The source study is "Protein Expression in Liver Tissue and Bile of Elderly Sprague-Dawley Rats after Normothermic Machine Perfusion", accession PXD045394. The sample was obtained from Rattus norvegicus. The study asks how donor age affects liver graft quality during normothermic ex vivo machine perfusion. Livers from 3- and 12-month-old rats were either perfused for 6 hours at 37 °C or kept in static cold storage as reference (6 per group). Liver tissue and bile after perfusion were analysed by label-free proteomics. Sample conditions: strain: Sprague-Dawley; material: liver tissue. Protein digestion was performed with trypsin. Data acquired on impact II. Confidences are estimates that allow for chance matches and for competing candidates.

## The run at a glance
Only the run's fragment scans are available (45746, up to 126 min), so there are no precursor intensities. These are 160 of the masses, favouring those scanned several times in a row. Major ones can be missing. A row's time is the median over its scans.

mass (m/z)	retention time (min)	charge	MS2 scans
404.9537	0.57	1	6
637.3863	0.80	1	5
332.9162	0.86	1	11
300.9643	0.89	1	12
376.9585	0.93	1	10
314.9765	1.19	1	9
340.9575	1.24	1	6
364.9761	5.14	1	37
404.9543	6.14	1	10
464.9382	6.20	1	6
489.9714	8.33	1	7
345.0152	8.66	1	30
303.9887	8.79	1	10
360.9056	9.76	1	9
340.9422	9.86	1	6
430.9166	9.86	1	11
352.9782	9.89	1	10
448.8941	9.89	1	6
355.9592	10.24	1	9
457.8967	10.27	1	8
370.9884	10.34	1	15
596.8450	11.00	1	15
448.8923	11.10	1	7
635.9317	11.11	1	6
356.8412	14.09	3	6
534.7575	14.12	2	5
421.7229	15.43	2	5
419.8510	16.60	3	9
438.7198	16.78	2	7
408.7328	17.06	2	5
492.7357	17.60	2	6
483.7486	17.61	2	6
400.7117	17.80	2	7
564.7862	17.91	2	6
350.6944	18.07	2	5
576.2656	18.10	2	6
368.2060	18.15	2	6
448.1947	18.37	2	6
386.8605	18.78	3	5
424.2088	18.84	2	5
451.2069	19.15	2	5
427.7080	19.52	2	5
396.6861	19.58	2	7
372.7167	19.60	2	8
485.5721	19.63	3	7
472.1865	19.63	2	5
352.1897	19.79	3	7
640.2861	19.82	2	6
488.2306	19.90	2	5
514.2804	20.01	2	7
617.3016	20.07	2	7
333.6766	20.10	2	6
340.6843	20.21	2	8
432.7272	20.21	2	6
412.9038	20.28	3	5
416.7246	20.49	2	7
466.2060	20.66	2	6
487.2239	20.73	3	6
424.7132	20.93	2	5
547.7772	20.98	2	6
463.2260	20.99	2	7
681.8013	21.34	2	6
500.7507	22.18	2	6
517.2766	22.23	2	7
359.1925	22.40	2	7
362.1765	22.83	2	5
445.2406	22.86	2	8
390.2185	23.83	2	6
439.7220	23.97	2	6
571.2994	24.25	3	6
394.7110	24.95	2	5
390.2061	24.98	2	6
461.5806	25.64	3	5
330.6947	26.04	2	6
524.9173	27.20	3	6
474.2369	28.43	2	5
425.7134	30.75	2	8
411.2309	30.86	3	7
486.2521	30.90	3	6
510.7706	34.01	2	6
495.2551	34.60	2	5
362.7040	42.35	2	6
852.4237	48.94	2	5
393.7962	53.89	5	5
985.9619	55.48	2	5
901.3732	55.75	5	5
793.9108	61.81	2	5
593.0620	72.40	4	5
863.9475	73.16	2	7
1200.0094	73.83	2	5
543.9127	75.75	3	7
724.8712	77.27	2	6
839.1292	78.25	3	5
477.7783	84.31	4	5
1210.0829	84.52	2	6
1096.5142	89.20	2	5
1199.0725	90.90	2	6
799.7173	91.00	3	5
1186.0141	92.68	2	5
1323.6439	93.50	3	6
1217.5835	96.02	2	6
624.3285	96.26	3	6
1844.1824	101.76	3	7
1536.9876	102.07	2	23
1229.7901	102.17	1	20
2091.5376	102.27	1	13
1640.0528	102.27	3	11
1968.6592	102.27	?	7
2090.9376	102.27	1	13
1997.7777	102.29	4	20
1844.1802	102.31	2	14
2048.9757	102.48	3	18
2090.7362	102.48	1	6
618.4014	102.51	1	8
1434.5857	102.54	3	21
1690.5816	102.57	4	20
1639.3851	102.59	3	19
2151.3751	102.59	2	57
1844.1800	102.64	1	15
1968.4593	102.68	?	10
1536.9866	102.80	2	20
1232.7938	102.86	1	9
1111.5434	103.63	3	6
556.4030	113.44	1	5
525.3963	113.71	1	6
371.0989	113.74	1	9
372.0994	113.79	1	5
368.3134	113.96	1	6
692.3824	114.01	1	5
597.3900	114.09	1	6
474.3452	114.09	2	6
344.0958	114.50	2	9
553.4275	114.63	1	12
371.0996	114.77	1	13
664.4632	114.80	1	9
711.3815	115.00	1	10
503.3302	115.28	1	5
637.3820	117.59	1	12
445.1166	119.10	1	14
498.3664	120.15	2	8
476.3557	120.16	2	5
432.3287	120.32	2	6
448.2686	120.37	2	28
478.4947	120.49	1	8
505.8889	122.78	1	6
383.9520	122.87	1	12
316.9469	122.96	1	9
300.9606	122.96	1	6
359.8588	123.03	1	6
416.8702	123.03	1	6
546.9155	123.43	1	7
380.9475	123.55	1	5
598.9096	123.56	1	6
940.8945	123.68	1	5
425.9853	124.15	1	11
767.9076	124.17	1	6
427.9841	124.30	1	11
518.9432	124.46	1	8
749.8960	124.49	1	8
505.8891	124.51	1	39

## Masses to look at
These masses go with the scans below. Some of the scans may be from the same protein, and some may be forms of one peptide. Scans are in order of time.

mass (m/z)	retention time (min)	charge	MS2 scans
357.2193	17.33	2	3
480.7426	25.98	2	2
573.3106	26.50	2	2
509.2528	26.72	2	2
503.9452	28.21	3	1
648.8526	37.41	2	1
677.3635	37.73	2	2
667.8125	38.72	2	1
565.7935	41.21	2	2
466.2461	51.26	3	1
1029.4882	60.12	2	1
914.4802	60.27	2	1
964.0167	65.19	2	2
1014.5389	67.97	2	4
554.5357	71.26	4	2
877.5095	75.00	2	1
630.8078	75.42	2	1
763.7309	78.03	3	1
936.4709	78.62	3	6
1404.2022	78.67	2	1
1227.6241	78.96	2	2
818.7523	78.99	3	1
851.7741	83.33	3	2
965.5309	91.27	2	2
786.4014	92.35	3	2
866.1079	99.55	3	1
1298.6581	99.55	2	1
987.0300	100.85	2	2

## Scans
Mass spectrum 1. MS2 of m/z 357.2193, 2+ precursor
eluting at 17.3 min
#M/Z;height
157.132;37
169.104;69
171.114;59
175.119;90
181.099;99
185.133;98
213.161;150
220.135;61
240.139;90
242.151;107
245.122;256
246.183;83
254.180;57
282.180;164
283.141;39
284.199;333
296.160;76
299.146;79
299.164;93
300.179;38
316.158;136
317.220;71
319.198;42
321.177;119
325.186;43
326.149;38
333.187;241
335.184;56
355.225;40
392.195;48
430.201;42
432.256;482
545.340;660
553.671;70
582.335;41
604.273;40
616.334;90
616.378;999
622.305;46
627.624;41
Proposed peptide: PALVASR 99%
From: Carbamoyl-phosphate synthase [ammonia], mitochondrial (Cps1, P07756)
Fragment ions: VA internal = 171.114, y1 = 175.119, LV internal = 213.161, y2-NH3 = 245.122, b3 = 282.180, ALV internal = 284.199, y6-NH3++ = 300.179, y3-NH3 = 316.158, y3 = 333.187, y4 = 432.256, y5 = 545.340, y6 = 616.378

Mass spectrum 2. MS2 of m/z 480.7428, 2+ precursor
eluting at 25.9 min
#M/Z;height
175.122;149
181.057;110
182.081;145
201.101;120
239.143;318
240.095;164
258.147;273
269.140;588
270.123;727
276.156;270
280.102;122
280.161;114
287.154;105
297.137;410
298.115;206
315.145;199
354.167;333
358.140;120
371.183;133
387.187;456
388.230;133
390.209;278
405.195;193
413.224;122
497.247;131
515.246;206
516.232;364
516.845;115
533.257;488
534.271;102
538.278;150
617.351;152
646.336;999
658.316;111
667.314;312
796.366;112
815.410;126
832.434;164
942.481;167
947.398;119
Proposed peptide: QWLQEEK 99%
From: Carbamoyl-phosphate synthase [ammonia], mitochondrial (Cps1, P07756)
Fragment ions: y2-H2O = 258.147, y2 = 276.156, a2 = 287.154, b2-H2O = 297.137, b2-NH3 = 298.115, b2 = 315.145, y3-H2O = 387.187, y3 = 405.195, y4-H2O = 515.246, y4-NH3 = 516.232, y4 = 533.257, b4-H2O = 538.278, y5 = 646.336, b5-H2O = 667.314, b6-H2O = 796.366, y6-NH3 = 815.410, y6 = 832.434

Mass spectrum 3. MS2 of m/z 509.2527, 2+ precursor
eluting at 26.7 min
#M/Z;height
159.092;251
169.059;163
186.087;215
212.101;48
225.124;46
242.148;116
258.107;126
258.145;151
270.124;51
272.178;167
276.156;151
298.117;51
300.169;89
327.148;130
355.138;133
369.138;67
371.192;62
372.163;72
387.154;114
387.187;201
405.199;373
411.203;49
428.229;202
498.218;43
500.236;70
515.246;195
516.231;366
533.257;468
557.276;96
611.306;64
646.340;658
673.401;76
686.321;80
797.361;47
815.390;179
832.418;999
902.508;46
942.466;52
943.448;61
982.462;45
Against scan 2, the neutral mass is about 57.02 Da heavier. Recurring here: that scan's y2, y3, y4, y5 and y6. Moved by the same mass: scan 2's b2 to 372.163 (b3 here).
Proposed peptide: GQWLQEEK 99%
From: Carbamoyl-phosphate synthase [ammonia], mitochondrial (Cps1, P07756)
Fragment ions: immonium W = 159.092, b2-NH3 = 169.059, b2 = 186.087, LQ internal = 242.148, QE internal = 258.107, y2-H2O = 258.145, y2 = 276.156, WL internal = 300.169, b3-NH3 = 355.138, LQE internal = 371.192, b3 = 372.163, y3-H2O = 387.187, y3 = 405.199, QWL internal = 428.229, LQEE internal = 500.236, y4-H2O = 515.246, y4-NH3 = 516.231, y4 = 533.257, y5 = 646.340, y6-NH3 = 815.390, y6 = 832.418, y7-H2O = 942.466, y7-NH3 = 943.448

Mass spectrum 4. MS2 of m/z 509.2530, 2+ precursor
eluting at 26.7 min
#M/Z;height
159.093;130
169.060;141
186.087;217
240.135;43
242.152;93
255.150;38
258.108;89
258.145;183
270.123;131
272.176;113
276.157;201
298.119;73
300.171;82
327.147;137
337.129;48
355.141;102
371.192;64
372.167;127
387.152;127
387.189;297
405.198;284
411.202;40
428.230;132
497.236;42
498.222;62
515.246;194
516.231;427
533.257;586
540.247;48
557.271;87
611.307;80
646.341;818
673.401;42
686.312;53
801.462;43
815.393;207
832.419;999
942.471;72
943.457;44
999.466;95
The same precursor as scan 3 and at about the same time. Recurring here: scan 3's b2, b3, y2, y3, y4, y5 and y6.
Proposed peptide: GQWLQEEK 99%
From: Carbamoyl-phosphate synthase [ammonia], mitochondrial (Cps1, P07756)
Fragment ions: immonium W = 159.093, b2-NH3 = 169.060, b2 = 186.087, LQ internal = 242.152, QE internal = 258.108, y2-H2O = 258.145, WL-CO internal = 272.176, y2 = 276.157, WL internal = 300.171, b3-NH3 = 355.141, LQE internal = 371.192, b3 = 372.167, QEE internal = 387.152, y3-H2O = 387.189, y3 = 405.198, QWL internal = 428.230, y4-H2O = 515.246, y4-NH3 = 516.231, y4 = 533.257, WLQE internal = 557.271, y5 = 646.341, y6-NH3 = 815.393, y6 = 832.419, y7-H2O = 942.471, y7-NH3 = 943.457

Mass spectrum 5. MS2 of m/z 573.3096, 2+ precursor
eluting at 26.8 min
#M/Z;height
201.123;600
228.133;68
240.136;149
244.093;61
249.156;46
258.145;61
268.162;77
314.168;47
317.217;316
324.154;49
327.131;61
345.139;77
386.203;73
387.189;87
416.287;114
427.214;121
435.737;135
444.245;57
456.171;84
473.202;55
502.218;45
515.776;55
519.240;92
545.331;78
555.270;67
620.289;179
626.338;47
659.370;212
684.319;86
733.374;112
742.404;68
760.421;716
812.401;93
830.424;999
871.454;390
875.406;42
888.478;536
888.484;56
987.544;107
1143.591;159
Proposed peptide: ASVQTNEVGLK 99%
From: Carbamoyl-phosphate synthase [ammonia], mitochondrial (Cps1, P07756)
Fragment ions: VQ internal = 228.133, b3-H2O = 240.136, NE internal = 244.093, b3 = 258.145, y3 = 317.217, TNE-H2O internal = 327.131, TNE internal = 345.139, b4 = 386.203, y4 = 416.287, y8-H2O++ = 435.737, QTNE internal = 473.202, y5 = 545.331, y6 = 659.370, y7-H2O = 742.404, y7 = 760.421, y8-NH3 = 871.454, y8 = 888.478, y9 = 987.544

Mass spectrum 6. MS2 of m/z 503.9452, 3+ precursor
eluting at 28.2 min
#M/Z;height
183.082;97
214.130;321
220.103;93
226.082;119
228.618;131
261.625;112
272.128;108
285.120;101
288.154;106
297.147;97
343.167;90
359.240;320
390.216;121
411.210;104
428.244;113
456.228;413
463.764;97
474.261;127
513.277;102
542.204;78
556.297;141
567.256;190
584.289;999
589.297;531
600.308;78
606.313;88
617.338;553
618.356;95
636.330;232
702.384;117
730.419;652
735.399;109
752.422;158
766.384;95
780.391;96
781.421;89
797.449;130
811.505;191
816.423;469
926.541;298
Proposed peptide: RGQNQPVLNITNR 99%
From: Carbamoyl-phosphate synthase [ammonia], mitochondrial (Cps1, P07756)
Fragment ions: b2 = 214.130, b4-NH3++ = 220.103, b4++ = 228.618, y3 = 390.216, b4 = 456.228, a5 = 556.297, b5-NH3 = 567.256, b5 = 584.289, y5-NH3 = 600.308, y5 = 617.338, y6 = 730.419, y8 = 926.541

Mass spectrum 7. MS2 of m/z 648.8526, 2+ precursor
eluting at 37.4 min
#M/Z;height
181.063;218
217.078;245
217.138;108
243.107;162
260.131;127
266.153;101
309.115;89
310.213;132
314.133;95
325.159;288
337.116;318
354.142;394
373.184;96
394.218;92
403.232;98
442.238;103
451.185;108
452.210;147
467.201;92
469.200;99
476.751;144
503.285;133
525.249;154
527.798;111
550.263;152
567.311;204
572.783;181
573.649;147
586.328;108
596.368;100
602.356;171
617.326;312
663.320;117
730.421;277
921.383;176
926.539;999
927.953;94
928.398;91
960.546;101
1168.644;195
Compared with scan 6, this peptide measures about 213.12 Da lighter. The peaks in common include that scan's y5, y6 and y8. Moved by the same mass: that scan's b4 to 243.107 (b2 here).
Proposed peptide: QNQPVLNITNR 99%
From: Carbamoyl-phosphate synthase [ammonia], mitochondrial (Cps1, P07756)
Fragment ions: b2 = 243.107, b3-NH3 = 354.142, y3-NH3 = 373.184, b4-NH3 = 451.185, y4 = 503.285, y9++ = 527.798, b5-NH3 = 550.263, y5 = 617.326, y6 = 730.421, y8 = 926.539, y10 = 1168.644

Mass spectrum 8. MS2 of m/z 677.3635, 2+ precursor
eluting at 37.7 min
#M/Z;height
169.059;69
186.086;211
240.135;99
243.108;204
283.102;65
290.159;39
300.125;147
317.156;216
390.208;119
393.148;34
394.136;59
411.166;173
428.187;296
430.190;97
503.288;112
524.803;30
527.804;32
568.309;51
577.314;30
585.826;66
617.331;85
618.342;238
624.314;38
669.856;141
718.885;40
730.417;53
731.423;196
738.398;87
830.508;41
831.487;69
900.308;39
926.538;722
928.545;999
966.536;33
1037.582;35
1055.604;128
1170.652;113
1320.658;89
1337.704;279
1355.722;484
Compared with scan 7, this peptide measures about 57.02 Da heavier. Shared peaks include scan 7's y4, y5, y6, y8 and y9++. Shifted by that mass: that scan's b2 to 300.125 (b3 here).
Proposed peptide: GQNQPVLNITNR 99%
From: Carbamoyl-phosphate synthase [ammonia], mitochondrial (Cps1, P07756)
Fragment ions: b2-NH3 = 169.059, b2 = 186.086, b3-NH3 = 283.102, b3 = 300.125, y3 = 390.208, b4-NH3 = 411.166, b4 = 428.187, y4 = 503.288, y9++ = 527.804, y5 = 617.331, b6 = 624.314, y6 = 730.417, y8 = 926.538, y9-NH3 = 1037.582

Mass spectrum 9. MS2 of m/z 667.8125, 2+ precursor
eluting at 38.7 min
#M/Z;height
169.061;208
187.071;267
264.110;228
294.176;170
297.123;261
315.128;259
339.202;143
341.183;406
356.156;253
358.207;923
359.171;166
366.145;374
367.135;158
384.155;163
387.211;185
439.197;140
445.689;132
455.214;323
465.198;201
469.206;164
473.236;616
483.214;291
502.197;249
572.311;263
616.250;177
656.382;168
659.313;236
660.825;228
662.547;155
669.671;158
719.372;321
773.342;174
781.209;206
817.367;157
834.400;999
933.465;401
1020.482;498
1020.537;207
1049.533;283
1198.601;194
Proposed peptide: EGQSVDFVDPNK 99%
From: Carbamoyl-phosphate synthase [ammonia], mitochondrial (Cps1, P07756)
Fragment ions: b2-H2O = 169.061, b2 = 187.071, b3-H2O = 297.123, b3 = 315.128, y3-NH3 = 341.183, y3 = 358.207, b4-H2O = 384.155, y4 = 473.236, b5-H2O = 483.214, y5 = 572.311, b6 = 616.250, precursor-NH3++ = 659.313, y6 = 719.372, y7-NH3 = 817.367, y7 = 834.400, y8 = 933.465, y9 = 1020.482

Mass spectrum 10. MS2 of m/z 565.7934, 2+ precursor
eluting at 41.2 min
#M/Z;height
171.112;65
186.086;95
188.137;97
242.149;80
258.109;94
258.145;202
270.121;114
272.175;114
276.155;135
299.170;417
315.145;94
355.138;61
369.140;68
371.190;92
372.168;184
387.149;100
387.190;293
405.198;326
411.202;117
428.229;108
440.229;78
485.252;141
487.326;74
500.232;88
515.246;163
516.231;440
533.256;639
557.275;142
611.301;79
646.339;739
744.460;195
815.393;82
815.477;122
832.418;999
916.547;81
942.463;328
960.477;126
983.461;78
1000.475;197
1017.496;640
Against scan 4, this peptide measures about 113.08 Da heavier. Shared peaks include that scan's y2, y3, y4, y5 and y6. Shifted by that mass: scan 4's b2 to 299.170 (b3 here), b3 to 485.252 (b4 here).
Proposed peptide: LGQWLQEEK 99%
From: Carbamoyl-phosphate synthase [ammonia], mitochondrial (Cps1, P07756)
Fragment ions: b2 = 171.112, GQ internal = 186.086, LQ internal = 242.149, QE internal = 258.109, y2-H2O = 258.145, y2 = 276.155, b3 = 299.170, QW internal = 315.145, QEE-H2O internal = 369.140, LQE internal = 371.190, GQW internal = 372.168, QEE internal = 387.149, y3-H2O = 387.190, y3 = 405.198, QWL internal = 428.229, b4 = 485.252, LQEE internal = 500.232, y4-H2O = 515.246, y4-NH3 = 516.231, y4 = 533.256, WLQE internal = 557.275, y5 = 646.339, y6-NH3 = 815.393, y6 = 832.418, y7-H2O = 942.463, y7 = 960.477, y8-NH3 = 1000.475, y8 = 1017.496

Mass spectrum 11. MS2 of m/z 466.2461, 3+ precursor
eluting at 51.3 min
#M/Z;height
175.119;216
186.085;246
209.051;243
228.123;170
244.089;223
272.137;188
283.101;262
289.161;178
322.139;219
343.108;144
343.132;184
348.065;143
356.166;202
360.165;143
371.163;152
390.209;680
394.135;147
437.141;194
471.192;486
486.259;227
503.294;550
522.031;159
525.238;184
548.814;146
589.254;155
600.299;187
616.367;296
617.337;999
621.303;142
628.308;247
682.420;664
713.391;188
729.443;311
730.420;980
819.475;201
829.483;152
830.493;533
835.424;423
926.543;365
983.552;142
Against scan 8, the neutral mass is about 43.00 Da heavier. Recurring here: scan 8's y3, y4, y5, y6 and y8. Moved by the same mass: that scan's b3 to 343.132, b4 to 471.192.
Proposed peptide: [+43.0058]-GQNQPVLNITNR 85%
From: Carbamoyl-phosphate synthase [ammonia], mitochondrial (Cps1, P07756)
Fragment ions: y1 = 175.119, y2-NH3 = 272.137, y2 = 289.161, b3 = 343.132, y3 = 390.209, b4 = 471.192, y4-NH3 = 486.259, y4 = 503.294, y5 = 617.337, y6-NH3 = 713.391, y6 = 730.420, y7 = 829.483, y8 = 926.543

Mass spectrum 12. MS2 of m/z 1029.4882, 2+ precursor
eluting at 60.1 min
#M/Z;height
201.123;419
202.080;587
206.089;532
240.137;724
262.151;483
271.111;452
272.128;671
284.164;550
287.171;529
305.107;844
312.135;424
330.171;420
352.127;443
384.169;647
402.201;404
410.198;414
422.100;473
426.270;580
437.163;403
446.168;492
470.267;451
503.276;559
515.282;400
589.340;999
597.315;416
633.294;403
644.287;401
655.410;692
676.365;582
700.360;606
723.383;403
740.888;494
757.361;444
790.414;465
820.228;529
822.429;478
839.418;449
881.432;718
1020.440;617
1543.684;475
Proposed peptide: SGGLSIGQAGEFDYSGSQAVK 85%
From: Carbamoyl-phosphate synthase [ammonia], mitochondrial (Cps1, P07756)
Fragment ions: b3 = 202.080, b5 = 402.201, b6 = 515.282, y6 = 589.340, y12++ = 644.287, y7 = 676.365, b8 = 700.360, y8 = 839.418, y15 = 1543.684

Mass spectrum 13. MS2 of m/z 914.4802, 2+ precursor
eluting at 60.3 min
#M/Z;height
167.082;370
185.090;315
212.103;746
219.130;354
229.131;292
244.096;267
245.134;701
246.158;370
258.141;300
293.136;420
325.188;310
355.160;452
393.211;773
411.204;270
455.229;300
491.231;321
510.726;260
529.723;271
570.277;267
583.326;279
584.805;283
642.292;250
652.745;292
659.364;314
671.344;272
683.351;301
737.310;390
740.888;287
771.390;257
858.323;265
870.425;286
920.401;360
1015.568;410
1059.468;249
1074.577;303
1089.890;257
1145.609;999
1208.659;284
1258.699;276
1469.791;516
Proposed peptide: LMNPNIASVQTNEVGLK 90%
From: Carbamoyl-phosphate synthase [ammonia], mitochondrial (Cps1, P07756)
Fragment ions: b2 = 245.134, PNI internal = 325.188, b5 = 570.277, y6 = 659.364, b6 = 683.351, y10 = 1074.577, y11 = 1145.609, y12 = 1258.699, y14 = 1469.791

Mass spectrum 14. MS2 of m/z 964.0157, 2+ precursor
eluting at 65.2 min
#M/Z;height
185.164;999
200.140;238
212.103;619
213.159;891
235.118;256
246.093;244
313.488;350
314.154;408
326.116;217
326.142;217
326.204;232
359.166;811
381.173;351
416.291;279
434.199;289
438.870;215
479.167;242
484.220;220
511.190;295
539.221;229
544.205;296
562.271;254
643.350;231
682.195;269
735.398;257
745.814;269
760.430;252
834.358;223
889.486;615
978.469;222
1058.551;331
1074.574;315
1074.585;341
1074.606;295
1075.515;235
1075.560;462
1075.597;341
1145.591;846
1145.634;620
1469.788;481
Proposed peptide: VLMNPNIASVQTNEVGLK 90%
From: Carbamoyl-phosphate synthase [ammonia], mitochondrial (Cps1, P07756)
Fragment ions: a2 = 185.164, b2 = 213.159, NPN internal = 326.142, y14++ = 735.398, y10 = 1074.574, y14 = 1469.788

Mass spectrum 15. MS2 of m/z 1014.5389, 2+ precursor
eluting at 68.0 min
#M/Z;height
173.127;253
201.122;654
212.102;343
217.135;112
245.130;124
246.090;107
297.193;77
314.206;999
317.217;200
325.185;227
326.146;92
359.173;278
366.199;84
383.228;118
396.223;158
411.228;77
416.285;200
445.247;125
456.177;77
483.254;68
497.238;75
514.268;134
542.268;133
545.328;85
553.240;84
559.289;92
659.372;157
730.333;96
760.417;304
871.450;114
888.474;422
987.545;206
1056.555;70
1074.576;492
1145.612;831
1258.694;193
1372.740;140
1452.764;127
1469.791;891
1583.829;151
Compared with scan 14, the neutral mass is about 101.05 Da heavier. Recurring here: that scan's y10 and y14. Shifted by that mass: that scan's b2 to 314.206 (b3 here).
Proposed peptide: TVLMNPNIASVQTNEVGLK 99%
From: Carbamoyl-phosphate synthase [ammonia], mitochondrial (Cps1, P07756)
Fragment ions: a2 = 173.127, b2 = 201.122, NP internal = 212.102, LM-CO internal = 217.135, LM internal = 245.130, MN internal = 246.090, b3 = 314.206, y3 = 317.217, PNI internal = 325.185, NPN internal = 326.146, LMN internal = 359.173, PNIA internal = 396.223, y4 = 416.285, b4 = 445.247, PNIAS internal = 483.254, b5-NH3 = 542.268, y5 = 545.328, b5 = 559.289, y6 = 659.372, y7 = 760.417, y8-NH3 = 871.450, y8 = 888.474, y9 = 987.545, y10 = 1074.576, y11 = 1145.612, y12 = 1258.694, y13 = 1372.740, y14-NH3 = 1452.764, y14 = 1469.791, y15 = 1583.829

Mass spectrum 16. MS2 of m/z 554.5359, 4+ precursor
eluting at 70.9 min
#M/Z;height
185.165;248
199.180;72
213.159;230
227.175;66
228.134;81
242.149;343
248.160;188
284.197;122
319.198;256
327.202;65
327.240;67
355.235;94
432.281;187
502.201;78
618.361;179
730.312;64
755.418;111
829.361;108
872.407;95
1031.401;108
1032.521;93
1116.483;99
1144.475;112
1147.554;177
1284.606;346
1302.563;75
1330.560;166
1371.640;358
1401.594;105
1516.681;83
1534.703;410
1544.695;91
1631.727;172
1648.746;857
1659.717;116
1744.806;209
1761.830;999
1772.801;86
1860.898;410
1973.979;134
Proposed peptide: AGLLVLNYSHDYNHWLATK 99%
From: Carbamoyl-phosphate synthase [ammonia], mitochondrial (Cps1, P07756)
Fragment ions: LV-CO internal = 185.165, LL-CO internal = 199.180, LV internal = 213.159, LL internal = 227.175, LN internal = 228.134, b3 = 242.149, y2 = 248.160, GLL internal = 284.197, y3 = 319.198, VLN internal = 327.202, a4 = 327.240, b4 = 355.235, y4 = 432.281, NYSH internal = 502.201, y5 = 618.361, y6 = 755.418, y14-H2O++ = 872.407, y8 = 1032.521, y9 = 1147.554, y10 = 1284.606, y11 = 1371.640, y12-H2O = 1516.681, y12 = 1534.703, y13-NH3 = 1631.727, y13 = 1648.746, y14-NH3 = 1744.806, y14 = 1761.830, y15 = 1860.898, y16 = 1973.979

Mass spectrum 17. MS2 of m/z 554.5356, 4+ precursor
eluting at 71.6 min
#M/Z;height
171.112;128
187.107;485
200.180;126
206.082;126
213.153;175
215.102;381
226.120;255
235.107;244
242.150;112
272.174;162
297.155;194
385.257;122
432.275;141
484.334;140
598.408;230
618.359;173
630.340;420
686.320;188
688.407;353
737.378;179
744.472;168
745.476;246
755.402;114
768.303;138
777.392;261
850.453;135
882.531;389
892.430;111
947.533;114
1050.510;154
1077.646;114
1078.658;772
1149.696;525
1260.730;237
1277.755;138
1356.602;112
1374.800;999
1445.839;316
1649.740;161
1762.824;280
The same precursor as scan 16. The peaks in common include that scan's b3, y4 and y5.
Proposed peptide: AGLLVLNYSHDYNHWLATK 60%
From: Carbamoyl-phosphate synthase [ammonia], mitochondrial (Cps1, P07756), if the peptide is right
Fragment ions: b3 = 242.150, y4 = 432.275, y5 = 618.359, y11++ = 686.320, b15++ = 892.430

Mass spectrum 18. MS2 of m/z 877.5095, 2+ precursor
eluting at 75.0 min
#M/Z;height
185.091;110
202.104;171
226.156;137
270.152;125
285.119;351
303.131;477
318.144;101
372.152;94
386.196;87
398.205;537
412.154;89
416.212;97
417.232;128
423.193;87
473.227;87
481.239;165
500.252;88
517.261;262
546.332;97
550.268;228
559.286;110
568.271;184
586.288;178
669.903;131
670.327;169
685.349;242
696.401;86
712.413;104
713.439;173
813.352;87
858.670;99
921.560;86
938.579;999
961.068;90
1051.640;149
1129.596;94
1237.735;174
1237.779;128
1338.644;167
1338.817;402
Proposed peptide: [+43.0058]-GTTITSVLPKPALVASR 40%
From: Carbamoyl-phosphate synthase [ammonia], mitochondrial (Cps1, P07756), if the peptide is right
Fragment ions: PK internal = 226.156, b3-H2O = 285.119, b3 = 303.131, b4-H2O = 398.205, b4 = 416.212, TTIT internal = 417.232, b5 = 517.261, b6-H2O = 586.288, y13++ = 669.903, b7-H2O = 685.349, y7-NH3 = 696.401, y7 = 713.439, y9-NH3 = 921.560, y9 = 938.579, y12 = 1237.779, y13 = 1338.817

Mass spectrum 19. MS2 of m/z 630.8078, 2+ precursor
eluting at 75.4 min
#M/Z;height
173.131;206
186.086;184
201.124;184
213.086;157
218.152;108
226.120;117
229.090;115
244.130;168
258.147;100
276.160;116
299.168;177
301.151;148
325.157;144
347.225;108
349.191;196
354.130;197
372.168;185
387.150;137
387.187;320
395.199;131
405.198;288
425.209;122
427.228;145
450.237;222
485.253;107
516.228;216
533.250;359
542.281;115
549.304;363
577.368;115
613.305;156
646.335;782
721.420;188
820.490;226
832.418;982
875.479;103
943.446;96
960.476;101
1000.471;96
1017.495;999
Relative to scan 10, the neutral mass is about 130.03 Da heavier. Shared peaks include that scan's y2, y3, y4, y5, y6, y7 and y8.
Proposed peptide: [+43.0058]-SLGQWLQEEK 85%
From: Carbamoyl-phosphate synthase [ammonia], mitochondrial (Cps1, P07756)
Fragment ions: GQ internal = 186.086, b2-H2O = 226.120, b2 = 244.130, y2-H2O = 258.147, y2 = 276.160, LGQ internal = 299.168, b3 = 301.151, GQW internal = 372.168, QEE internal = 387.150, y3-H2O = 387.187, y3 = 405.198, LGQW internal = 485.253, y4-NH3 = 516.228, y4 = 533.250, y5 = 646.335, y6 = 832.418, y7-NH3 = 943.446, y7 = 960.476, y8-NH3 = 1000.471, y8 = 1017.495

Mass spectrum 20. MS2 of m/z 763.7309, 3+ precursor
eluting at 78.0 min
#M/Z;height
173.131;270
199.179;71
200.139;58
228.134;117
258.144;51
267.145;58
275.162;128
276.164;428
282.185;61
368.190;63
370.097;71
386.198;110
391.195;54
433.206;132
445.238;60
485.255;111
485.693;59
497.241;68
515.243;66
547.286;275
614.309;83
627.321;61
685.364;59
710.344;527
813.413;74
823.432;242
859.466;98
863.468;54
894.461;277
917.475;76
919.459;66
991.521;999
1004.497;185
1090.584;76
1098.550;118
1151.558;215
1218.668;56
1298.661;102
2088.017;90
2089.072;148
Proposed peptide: SLGQWLQEEKVPAIYGVDTR 99%
From: Carbamoyl-phosphate synthase [ammonia], mitochondrial (Cps1, P07756)
Fragment ions: a2 = 173.131, b3 = 258.144, y2 = 276.164, b4-H2O = 368.190, b4 = 386.198, y3 = 391.195, QEEK internal = 515.243, y5 = 547.286, b6 = 685.364, y6 = 710.344, b7 = 813.413, y7 = 823.432, y15++ = 859.466, y8 = 894.461, y9 = 991.521, y10 = 1090.584, y11 = 1218.668, b11 = 1298.661, y18 = 2089.072

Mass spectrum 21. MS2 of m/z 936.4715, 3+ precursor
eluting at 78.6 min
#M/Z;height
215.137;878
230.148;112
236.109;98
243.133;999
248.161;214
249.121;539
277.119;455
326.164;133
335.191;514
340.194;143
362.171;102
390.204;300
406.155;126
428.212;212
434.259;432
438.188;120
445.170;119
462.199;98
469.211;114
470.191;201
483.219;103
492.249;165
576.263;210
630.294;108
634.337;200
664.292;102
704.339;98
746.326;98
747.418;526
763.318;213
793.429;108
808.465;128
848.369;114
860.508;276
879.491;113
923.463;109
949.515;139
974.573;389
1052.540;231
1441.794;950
Proposed peptide: IEFEGQSVDFVDPNKQNLIAEVSTK 90%
From: Carbamoyl-phosphate synthase [ammonia], mitochondrial (Cps1, P07756)
Fragment ions: a2 = 215.137, y2-H2O = 230.148, b2 = 243.133, y2 = 248.161, EF-CO internal = 249.121, EF internal = 277.119, y3 = 335.191, PNK internal = 340.194, VDF internal = 362.171, b3 = 390.204, y4 = 434.259, FEGQ internal = 462.199, b5 = 576.263, y6 = 634.337, y7 = 747.418, y8 = 860.508, y19++ = 1052.540, y13 = 1441.794

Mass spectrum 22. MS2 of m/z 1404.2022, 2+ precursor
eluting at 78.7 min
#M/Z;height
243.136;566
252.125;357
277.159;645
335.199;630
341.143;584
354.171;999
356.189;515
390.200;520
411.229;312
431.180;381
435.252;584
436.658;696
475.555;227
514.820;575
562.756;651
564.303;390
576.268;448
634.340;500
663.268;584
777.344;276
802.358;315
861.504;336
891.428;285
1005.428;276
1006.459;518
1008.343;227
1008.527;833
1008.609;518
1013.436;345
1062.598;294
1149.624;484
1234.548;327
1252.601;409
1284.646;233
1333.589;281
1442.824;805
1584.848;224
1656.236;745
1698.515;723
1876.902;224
Same neutral mass as scan 21, in a different charge state and at about the same time. The peaks in common include that scan's b2, b3, b5 and y6.
Proposed peptide: IEFEGQSVDFVDPNKQNLIAEVSTK 60%
From: Carbamoyl-phosphate synthase [ammonia], mitochondrial (Cps1, P07756), if the peptide is right
Fragment ions: b2 = 243.136, b3 = 390.200, b5 = 576.268, y6 = 634.340, b11-NH3 = 1234.548

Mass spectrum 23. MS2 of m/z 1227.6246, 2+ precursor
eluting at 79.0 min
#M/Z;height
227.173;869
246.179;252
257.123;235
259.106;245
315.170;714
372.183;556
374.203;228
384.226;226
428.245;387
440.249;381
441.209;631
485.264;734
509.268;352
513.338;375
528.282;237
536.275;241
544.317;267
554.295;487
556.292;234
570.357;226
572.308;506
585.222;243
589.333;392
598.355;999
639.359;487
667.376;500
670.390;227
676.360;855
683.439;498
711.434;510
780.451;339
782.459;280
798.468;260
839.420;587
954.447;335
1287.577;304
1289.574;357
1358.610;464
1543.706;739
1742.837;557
Against scan 12, the neutral mass is about 396.27 Da heavier. The peaks in common include that scan's y6, y7, y8 and y15. Moved by the same mass: scan 12's b3 to 598.355 (b7 here), b5 to 798.468 (b9 here).
Proposed peptide: LILGSGGLSIGQAGEFDYSGSQAVK 99%
From: Carbamoyl-phosphate synthase [ammonia], mitochondrial (Cps1, P07756)
Fragment ions: b2 = 227.173, y2 = 246.179, GQA internal = 257.123, y4-NH3 = 428.245, a7 = 570.357, y6-NH3 = 572.308, y6 = 589.333, b7 = 598.355, y7 = 676.360, a8 = 683.439, b8 = 711.434, b9-H2O = 780.451, b9 = 798.468, y8 = 839.420, y9 = 954.447, y12 = 1287.577, y13 = 1358.610, y15 = 1543.706

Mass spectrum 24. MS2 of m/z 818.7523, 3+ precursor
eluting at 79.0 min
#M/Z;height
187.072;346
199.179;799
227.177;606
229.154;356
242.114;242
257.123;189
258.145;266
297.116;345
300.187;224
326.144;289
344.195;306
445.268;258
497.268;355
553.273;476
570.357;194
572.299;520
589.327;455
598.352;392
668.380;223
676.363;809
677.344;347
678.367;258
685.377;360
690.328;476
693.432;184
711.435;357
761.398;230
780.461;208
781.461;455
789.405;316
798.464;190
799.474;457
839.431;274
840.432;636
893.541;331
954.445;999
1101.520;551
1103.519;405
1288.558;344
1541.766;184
Same neutral mass as scan 23, in a different charge state and at about the same time. The peaks in common include scan 23's b2, b7, b8, b9, y6, y7, y8 and y9.
Proposed peptide: LILGSGGLSIGQAGEFDYSGSQAVK 90%
From: Carbamoyl-phosphate synthase [ammonia], mitochondrial (Cps1, P07756)
Fragment ions: GE internal = 187.072, a2 = 199.179, b2 = 227.177, y2-NH3 = 229.154, GQA internal = 257.123, y5-NH3++ = 258.145, y3-NH3 = 300.187, y4 = 445.268, a7 = 570.357, y6-NH3 = 572.299, y6 = 589.327, b7 = 598.352, y7 = 676.363, b8-H2O = 693.432, b8 = 711.435, b9-H2O = 780.461, b9 = 798.464, y8 = 839.431, b10-H2O = 893.541, y9 = 954.445, y10 = 1101.520

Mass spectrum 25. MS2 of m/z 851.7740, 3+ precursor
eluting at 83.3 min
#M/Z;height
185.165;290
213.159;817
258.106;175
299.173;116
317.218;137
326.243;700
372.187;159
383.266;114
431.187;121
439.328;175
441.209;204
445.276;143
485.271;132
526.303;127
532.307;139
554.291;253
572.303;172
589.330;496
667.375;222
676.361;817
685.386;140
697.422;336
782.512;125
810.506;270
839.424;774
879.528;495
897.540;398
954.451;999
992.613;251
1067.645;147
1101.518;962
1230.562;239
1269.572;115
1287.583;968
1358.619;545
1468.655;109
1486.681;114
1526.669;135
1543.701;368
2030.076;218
Against scan 24, this peptide measures about 99.07 Da heavier. Shared peaks include that scan's y4, y6, y7, y8, y9 and y10. Shifted by that mass: that scan's b2 to 326.243 (b3 here), b7 to 697.422 (b8 here), b8 to 810.506 (b9 here), b9 to 897.540 (b10 here).
Proposed peptide: VLILGSGGLSIGQAGEFDYSGSQAVK 99%
From: Carbamoyl-phosphate synthase [ammonia], mitochondrial (Cps1, P07756)
Fragment ions: a2 = 185.165, b2 = 213.159, AGE internal = 258.106, IGQ internal = 299.173, y3 = 317.218, b3 = 326.243, b4 = 439.328, y4 = 445.276, y5 = 532.307, y6-NH3 = 572.303, y6 = 589.330, y7 = 676.361, b8 = 697.422, a9 = 782.512, b9 = 810.506, y8 = 839.424, b10-H2O = 879.528, b10 = 897.540, y9 = 954.451, b11-H2O = 992.613, b12 = 1067.645, y10 = 1101.518, y11 = 1230.562, y12-H2O = 1269.572, y12 = 1287.583, y13 = 1358.619, y14-H2O = 1468.655, y14 = 1486.681, y15-NH3 = 1526.669, y15 = 1543.701

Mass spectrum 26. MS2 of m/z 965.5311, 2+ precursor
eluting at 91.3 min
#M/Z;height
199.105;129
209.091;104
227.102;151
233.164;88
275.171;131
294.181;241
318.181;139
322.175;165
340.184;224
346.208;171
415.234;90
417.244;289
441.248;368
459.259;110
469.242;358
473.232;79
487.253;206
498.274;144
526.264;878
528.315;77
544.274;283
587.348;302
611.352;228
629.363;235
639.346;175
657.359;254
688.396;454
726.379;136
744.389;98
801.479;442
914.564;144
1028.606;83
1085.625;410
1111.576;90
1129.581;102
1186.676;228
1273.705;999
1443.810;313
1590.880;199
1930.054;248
Proposed peptide: EPLFGISTGNIITGLAAGAK 99%
From: Carbamoyl-phosphate synthase [ammonia], mitochondrial (Cps1, P07756)
Fragment ions: a2 = 199.105, b2-H2O = 209.091, b2 = 227.102, y3 = 275.171, LFG internal = 318.181, b3-H2O = 322.175, b3 = 340.184, y4 = 346.208, PLFG internal = 415.234, y5 = 417.244, a4 = 459.259, b4-H2O = 469.242, b4 = 487.253, b5-H2O = 526.264, PLFGI internal = 528.315, b5 = 544.274, y7 = 587.348, a6 = 629.363, b6-H2O = 639.346, b6 = 657.359, y8 = 688.396, b7-H2O = 726.379, b7 = 744.389, y9 = 801.479, y10 = 914.564, y11 = 1028.606, y12 = 1085.625, b11-H2O = 1111.576, b11 = 1129.581, y13 = 1186.676, y14 = 1273.705, y16 = 1443.810, y17 = 1590.880, precursor = 1930.054

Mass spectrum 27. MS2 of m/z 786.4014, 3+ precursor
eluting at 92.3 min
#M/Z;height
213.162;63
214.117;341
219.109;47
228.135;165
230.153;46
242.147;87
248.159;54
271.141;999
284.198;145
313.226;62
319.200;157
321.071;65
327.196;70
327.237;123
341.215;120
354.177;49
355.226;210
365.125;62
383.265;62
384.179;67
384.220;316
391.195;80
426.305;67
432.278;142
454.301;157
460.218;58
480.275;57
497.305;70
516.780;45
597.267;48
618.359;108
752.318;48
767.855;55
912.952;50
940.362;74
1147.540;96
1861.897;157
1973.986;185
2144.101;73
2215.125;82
Against scan 16, the neutral mass is about 142.07 Da heavier. Shared peaks include that scan's y2, y3, y4, y5, y9 and y16. Moved by the same mass: scan 16's b3 to 384.220 (b4 here), b4 to 497.305 (b5 here).
Proposed peptide: [+43.0058]-VAGLLVLNYSHDYNHWLATK 90%
From: Carbamoyl-phosphate synthase [ammonia], mitochondrial (Cps1, P07756)
Fragment ions: b2 = 214.117, LN internal = 228.135, y2-H2O = 230.153, AGL internal = 242.147, y2 = 248.159, b3 = 271.141, GLL internal = 284.198, y3 = 319.200, GLLV internal = 383.265, b4 = 384.220, LNY internal = 391.195, y4 = 432.278, b5 = 497.305, y5 = 618.359, y12++ = 767.855, y9 = 1147.540, y16 = 1973.986, y18 = 2144.101, y19 = 2215.125

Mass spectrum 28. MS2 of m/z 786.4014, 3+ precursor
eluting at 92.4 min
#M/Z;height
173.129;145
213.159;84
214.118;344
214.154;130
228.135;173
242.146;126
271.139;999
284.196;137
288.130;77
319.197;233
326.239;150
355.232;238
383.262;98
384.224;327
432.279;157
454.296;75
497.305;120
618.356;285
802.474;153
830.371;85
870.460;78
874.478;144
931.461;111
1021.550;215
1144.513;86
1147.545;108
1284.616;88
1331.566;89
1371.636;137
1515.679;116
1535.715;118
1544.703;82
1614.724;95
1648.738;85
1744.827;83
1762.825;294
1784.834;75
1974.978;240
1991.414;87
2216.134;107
Same precursor as scan 27 and at about the same time. Recurring here: scan 27's b2, b3, b4, b5, y3, y4, y5 and y9.
Proposed peptide: [+43.0058]-VAGLLVLNYSHDYNHWLATK 85%
From: Carbamoyl-phosphate synthase [ammonia], mitochondrial (Cps1, P07756)
Fragment ions: LV internal = 213.159, b2 = 214.118, LN internal = 228.135, b3 = 271.139, GLL internal = 284.196, y3 = 319.197, LLV internal = 326.239, AGLL internal = 355.232, GLLV internal = 383.262, b4 = 384.224, y4 = 432.279, b5 = 497.305, y5 = 618.356, y9 = 1147.545, y10 = 1284.616, y11 = 1371.636, y13 = 1648.738

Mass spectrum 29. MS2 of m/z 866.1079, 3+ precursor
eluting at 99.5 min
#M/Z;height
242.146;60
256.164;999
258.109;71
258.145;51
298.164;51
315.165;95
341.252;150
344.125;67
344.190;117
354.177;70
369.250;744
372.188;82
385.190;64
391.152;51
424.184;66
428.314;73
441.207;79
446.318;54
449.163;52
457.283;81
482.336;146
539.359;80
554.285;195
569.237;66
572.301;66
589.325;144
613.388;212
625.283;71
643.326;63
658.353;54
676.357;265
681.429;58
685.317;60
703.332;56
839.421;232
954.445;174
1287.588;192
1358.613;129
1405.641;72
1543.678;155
Proposed peptide: [+43.0058]-VLILGSGGLSIGQAGEFDYSGSQAVK 40%
From: Carbamoyl-phosphate synthase [ammonia], mitochondrial (Cps1, P07756), if the peptide is right
Fragment ions: b2 = 256.164, AGE internal = 258.109, y5-NH3++ = 258.145, LGSG internal = 315.165, a3 = 341.252, b3 = 369.250, GEFD internal = 449.163, b4 = 482.336, b5 = 539.359, y6-NH3 = 572.301, y6 = 589.325, y7-H2O = 658.353, y7 = 676.357, y8 = 839.421, y9 = 954.445, y12 = 1287.588, y13 = 1358.613, y15 = 1543.678

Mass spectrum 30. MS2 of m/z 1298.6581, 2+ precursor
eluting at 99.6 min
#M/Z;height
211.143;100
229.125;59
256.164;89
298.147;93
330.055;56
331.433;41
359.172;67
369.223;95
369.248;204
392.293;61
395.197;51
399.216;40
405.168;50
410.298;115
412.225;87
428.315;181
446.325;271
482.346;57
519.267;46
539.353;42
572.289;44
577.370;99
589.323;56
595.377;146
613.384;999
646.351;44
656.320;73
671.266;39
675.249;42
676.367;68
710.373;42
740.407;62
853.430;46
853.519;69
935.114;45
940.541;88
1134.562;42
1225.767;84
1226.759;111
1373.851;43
Proposed peptide: [+43.0058]-VLILGSGGLSIGQAGEFDYSGSQAVK 40%
From: Carbamoyl-phosphate synthase [ammonia], mitochondrial (Cps1, P07756), if the peptide is right
Fragment ions: b2 = 256.164, b3 = 369.248, b5 = 539.353, y6 = 589.323, y7 = 676.367, b9 = 853.519, b10 = 940.541

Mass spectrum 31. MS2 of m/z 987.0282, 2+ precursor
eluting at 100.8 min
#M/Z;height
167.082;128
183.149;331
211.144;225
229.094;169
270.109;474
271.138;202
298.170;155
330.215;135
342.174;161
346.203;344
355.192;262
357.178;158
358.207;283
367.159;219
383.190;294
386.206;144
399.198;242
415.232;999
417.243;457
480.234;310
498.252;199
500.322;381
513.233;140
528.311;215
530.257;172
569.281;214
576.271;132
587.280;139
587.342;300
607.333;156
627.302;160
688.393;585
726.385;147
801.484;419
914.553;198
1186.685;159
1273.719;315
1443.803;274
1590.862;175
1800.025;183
Against scan 26, the neutral mass is about 42.99 Da heavier. The peaks in common include that scan's y7, y8, y9, y10, y13, y14, y16 and y17. Shifted by that mass: scan 26's b4 to 530.257, b5 to 587.280.
Proposed peptide: [+43.0058]-EPLFGISTGNIITGLAAGAK 90%
From: Carbamoyl-phosphate synthase [ammonia], mitochondrial (Cps1, P07756)
Fragment ions: PL-CO internal = 183.149, PL internal = 211.144, b2 = 270.109, AAGA internal = 271.138, y4 = 346.203, a3 = 355.192, PLF internal = 358.207, b3 = 383.190, PLFG internal = 415.232, y5 = 417.243, PLFGI internal = 528.311, b4 = 530.257, b5-H2O = 569.281, b5 = 587.280, y7 = 587.342, y8 = 688.393, y9 = 801.484, y10 = 914.553, y13 = 1186.685, y14 = 1273.719, y16 = 1443.803, y17 = 1590.862

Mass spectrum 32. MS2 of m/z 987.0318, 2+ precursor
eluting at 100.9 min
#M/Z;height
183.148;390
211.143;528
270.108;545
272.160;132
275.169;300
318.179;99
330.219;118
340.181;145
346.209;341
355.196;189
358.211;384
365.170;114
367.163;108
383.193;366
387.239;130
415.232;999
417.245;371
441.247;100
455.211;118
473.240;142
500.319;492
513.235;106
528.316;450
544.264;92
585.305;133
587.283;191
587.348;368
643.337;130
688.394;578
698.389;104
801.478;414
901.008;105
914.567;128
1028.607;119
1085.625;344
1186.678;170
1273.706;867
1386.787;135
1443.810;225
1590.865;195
The same precursor as scan 31 and at about the same time. Shared peaks include scan 31's y7, y8, y9, y10, y13, y14, y16 and y17.
Proposed peptide: [+43.0058]-EPLFGISTGNIITGLAAGAK 90%
From: Carbamoyl-phosphate synthase [ammonia], mitochondrial (Cps1, P07756)
Fragment ions: PL-CO internal = 183.148, PL internal = 211.143, b2 = 270.108, ITG internal = 272.160, y3 = 275.169, LFG internal = 318.179, y4 = 346.209, a3 = 355.196, PLF internal = 358.211, b3 = 383.193, PLFG internal = 415.232, y5 = 417.245, PLFGI internal = 528.316, b5 = 587.283, y7 = 587.348, y8 = 688.394, y9 = 801.478, y19++ = 901.008, y10 = 914.567, y11 = 1028.607, y12 = 1085.625, y13 = 1186.678, y14 = 1273.706, y15 = 1386.787, y16 = 1443.810, y17 = 1590.865

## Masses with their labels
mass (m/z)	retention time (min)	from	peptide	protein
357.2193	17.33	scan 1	PALVASR	Cps1
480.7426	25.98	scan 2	QWLQEEK	Cps1
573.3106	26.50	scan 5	ASVQTNEVGLK	Cps1
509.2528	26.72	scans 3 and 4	GQWLQEEK	Cps1
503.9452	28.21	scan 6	RGQNQPVLNITNR	Cps1
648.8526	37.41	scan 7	QNQPVLNITNR	Cps1
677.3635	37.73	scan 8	GQNQPVLNITNR	Cps1
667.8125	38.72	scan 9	EGQSVDFVDPNK	Cps1
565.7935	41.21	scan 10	LGQWLQEEK	Cps1
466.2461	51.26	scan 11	[+43.0058]-GQNQPVLNITNR	Cps1
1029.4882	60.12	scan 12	SGGLSIGQAGEFDYSGSQAVK	Cps1
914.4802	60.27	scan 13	LMNPNIASVQTNEVGLK	Cps1
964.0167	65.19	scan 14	VLMNPNIASVQTNEVGLK	Cps1
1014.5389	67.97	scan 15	TVLMNPNIASVQTNEVGLK	Cps1
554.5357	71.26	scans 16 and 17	AGLLVLNYSHDYNHWLATK	Cps1
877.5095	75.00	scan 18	[+43.0058]-GTTITSVLPKPALVASR (only a guess)	Cps1, if the peptide is right
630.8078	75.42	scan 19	[+43.0058]-SLGQWLQEEK	Cps1
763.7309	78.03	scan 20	SLGQWLQEEKVPAIYGVDTR	Cps1
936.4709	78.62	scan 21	IEFEGQSVDFVDPNKQNLIAEVSTK	Cps1
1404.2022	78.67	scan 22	IEFEGQSVDFVDPNKQNLIAEVSTK (uncertain)	Cps1, if the peptide is right
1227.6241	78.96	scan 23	LILGSGGLSIGQAGEFDYSGSQAVK	Cps1
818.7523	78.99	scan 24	LILGSGGLSIGQAGEFDYSGSQAVK	Cps1
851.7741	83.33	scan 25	VLILGSGGLSIGQAGEFDYSGSQAVK	Cps1
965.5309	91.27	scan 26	EPLFGISTGNIITGLAAGAK	Cps1
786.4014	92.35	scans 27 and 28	[+43.0058]-VAGLLVLNYSHDYNHWLATK	Cps1
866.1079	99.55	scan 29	[+43.0058]-VLILGSGGLSIGQAGEFDYSGSQAVK (only a guess)	Cps1, if the peptide is right
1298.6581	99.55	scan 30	[+43.0058]-VLILGSGGLSIGQAGEFDYSGSQAVK (only a guess)	Cps1, if the peptide is right
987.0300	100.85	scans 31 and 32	[+43.0058]-EPLFGISTGNIITGLAAGAK	Cps1

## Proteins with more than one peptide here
- Scans 1, 2, 3, 4, 5, 6, 7, 8, 9, 10, 11, 12, 13, 14, 15, 16, 19, 20, 21, 23, 24, 25, 26, 27, 28, 31 and 32: 21 peptides of Carbamoyl-phosphate synthase [ammonia], mitochondrial (Cps1, P07756). These scans cover residues 128-167, 183-207, 288-307, 316-328, 413-419, 425-450 and 459-477 of its 1500 residues. Scans 17, 18, 22, 29 and 30 may belong here too.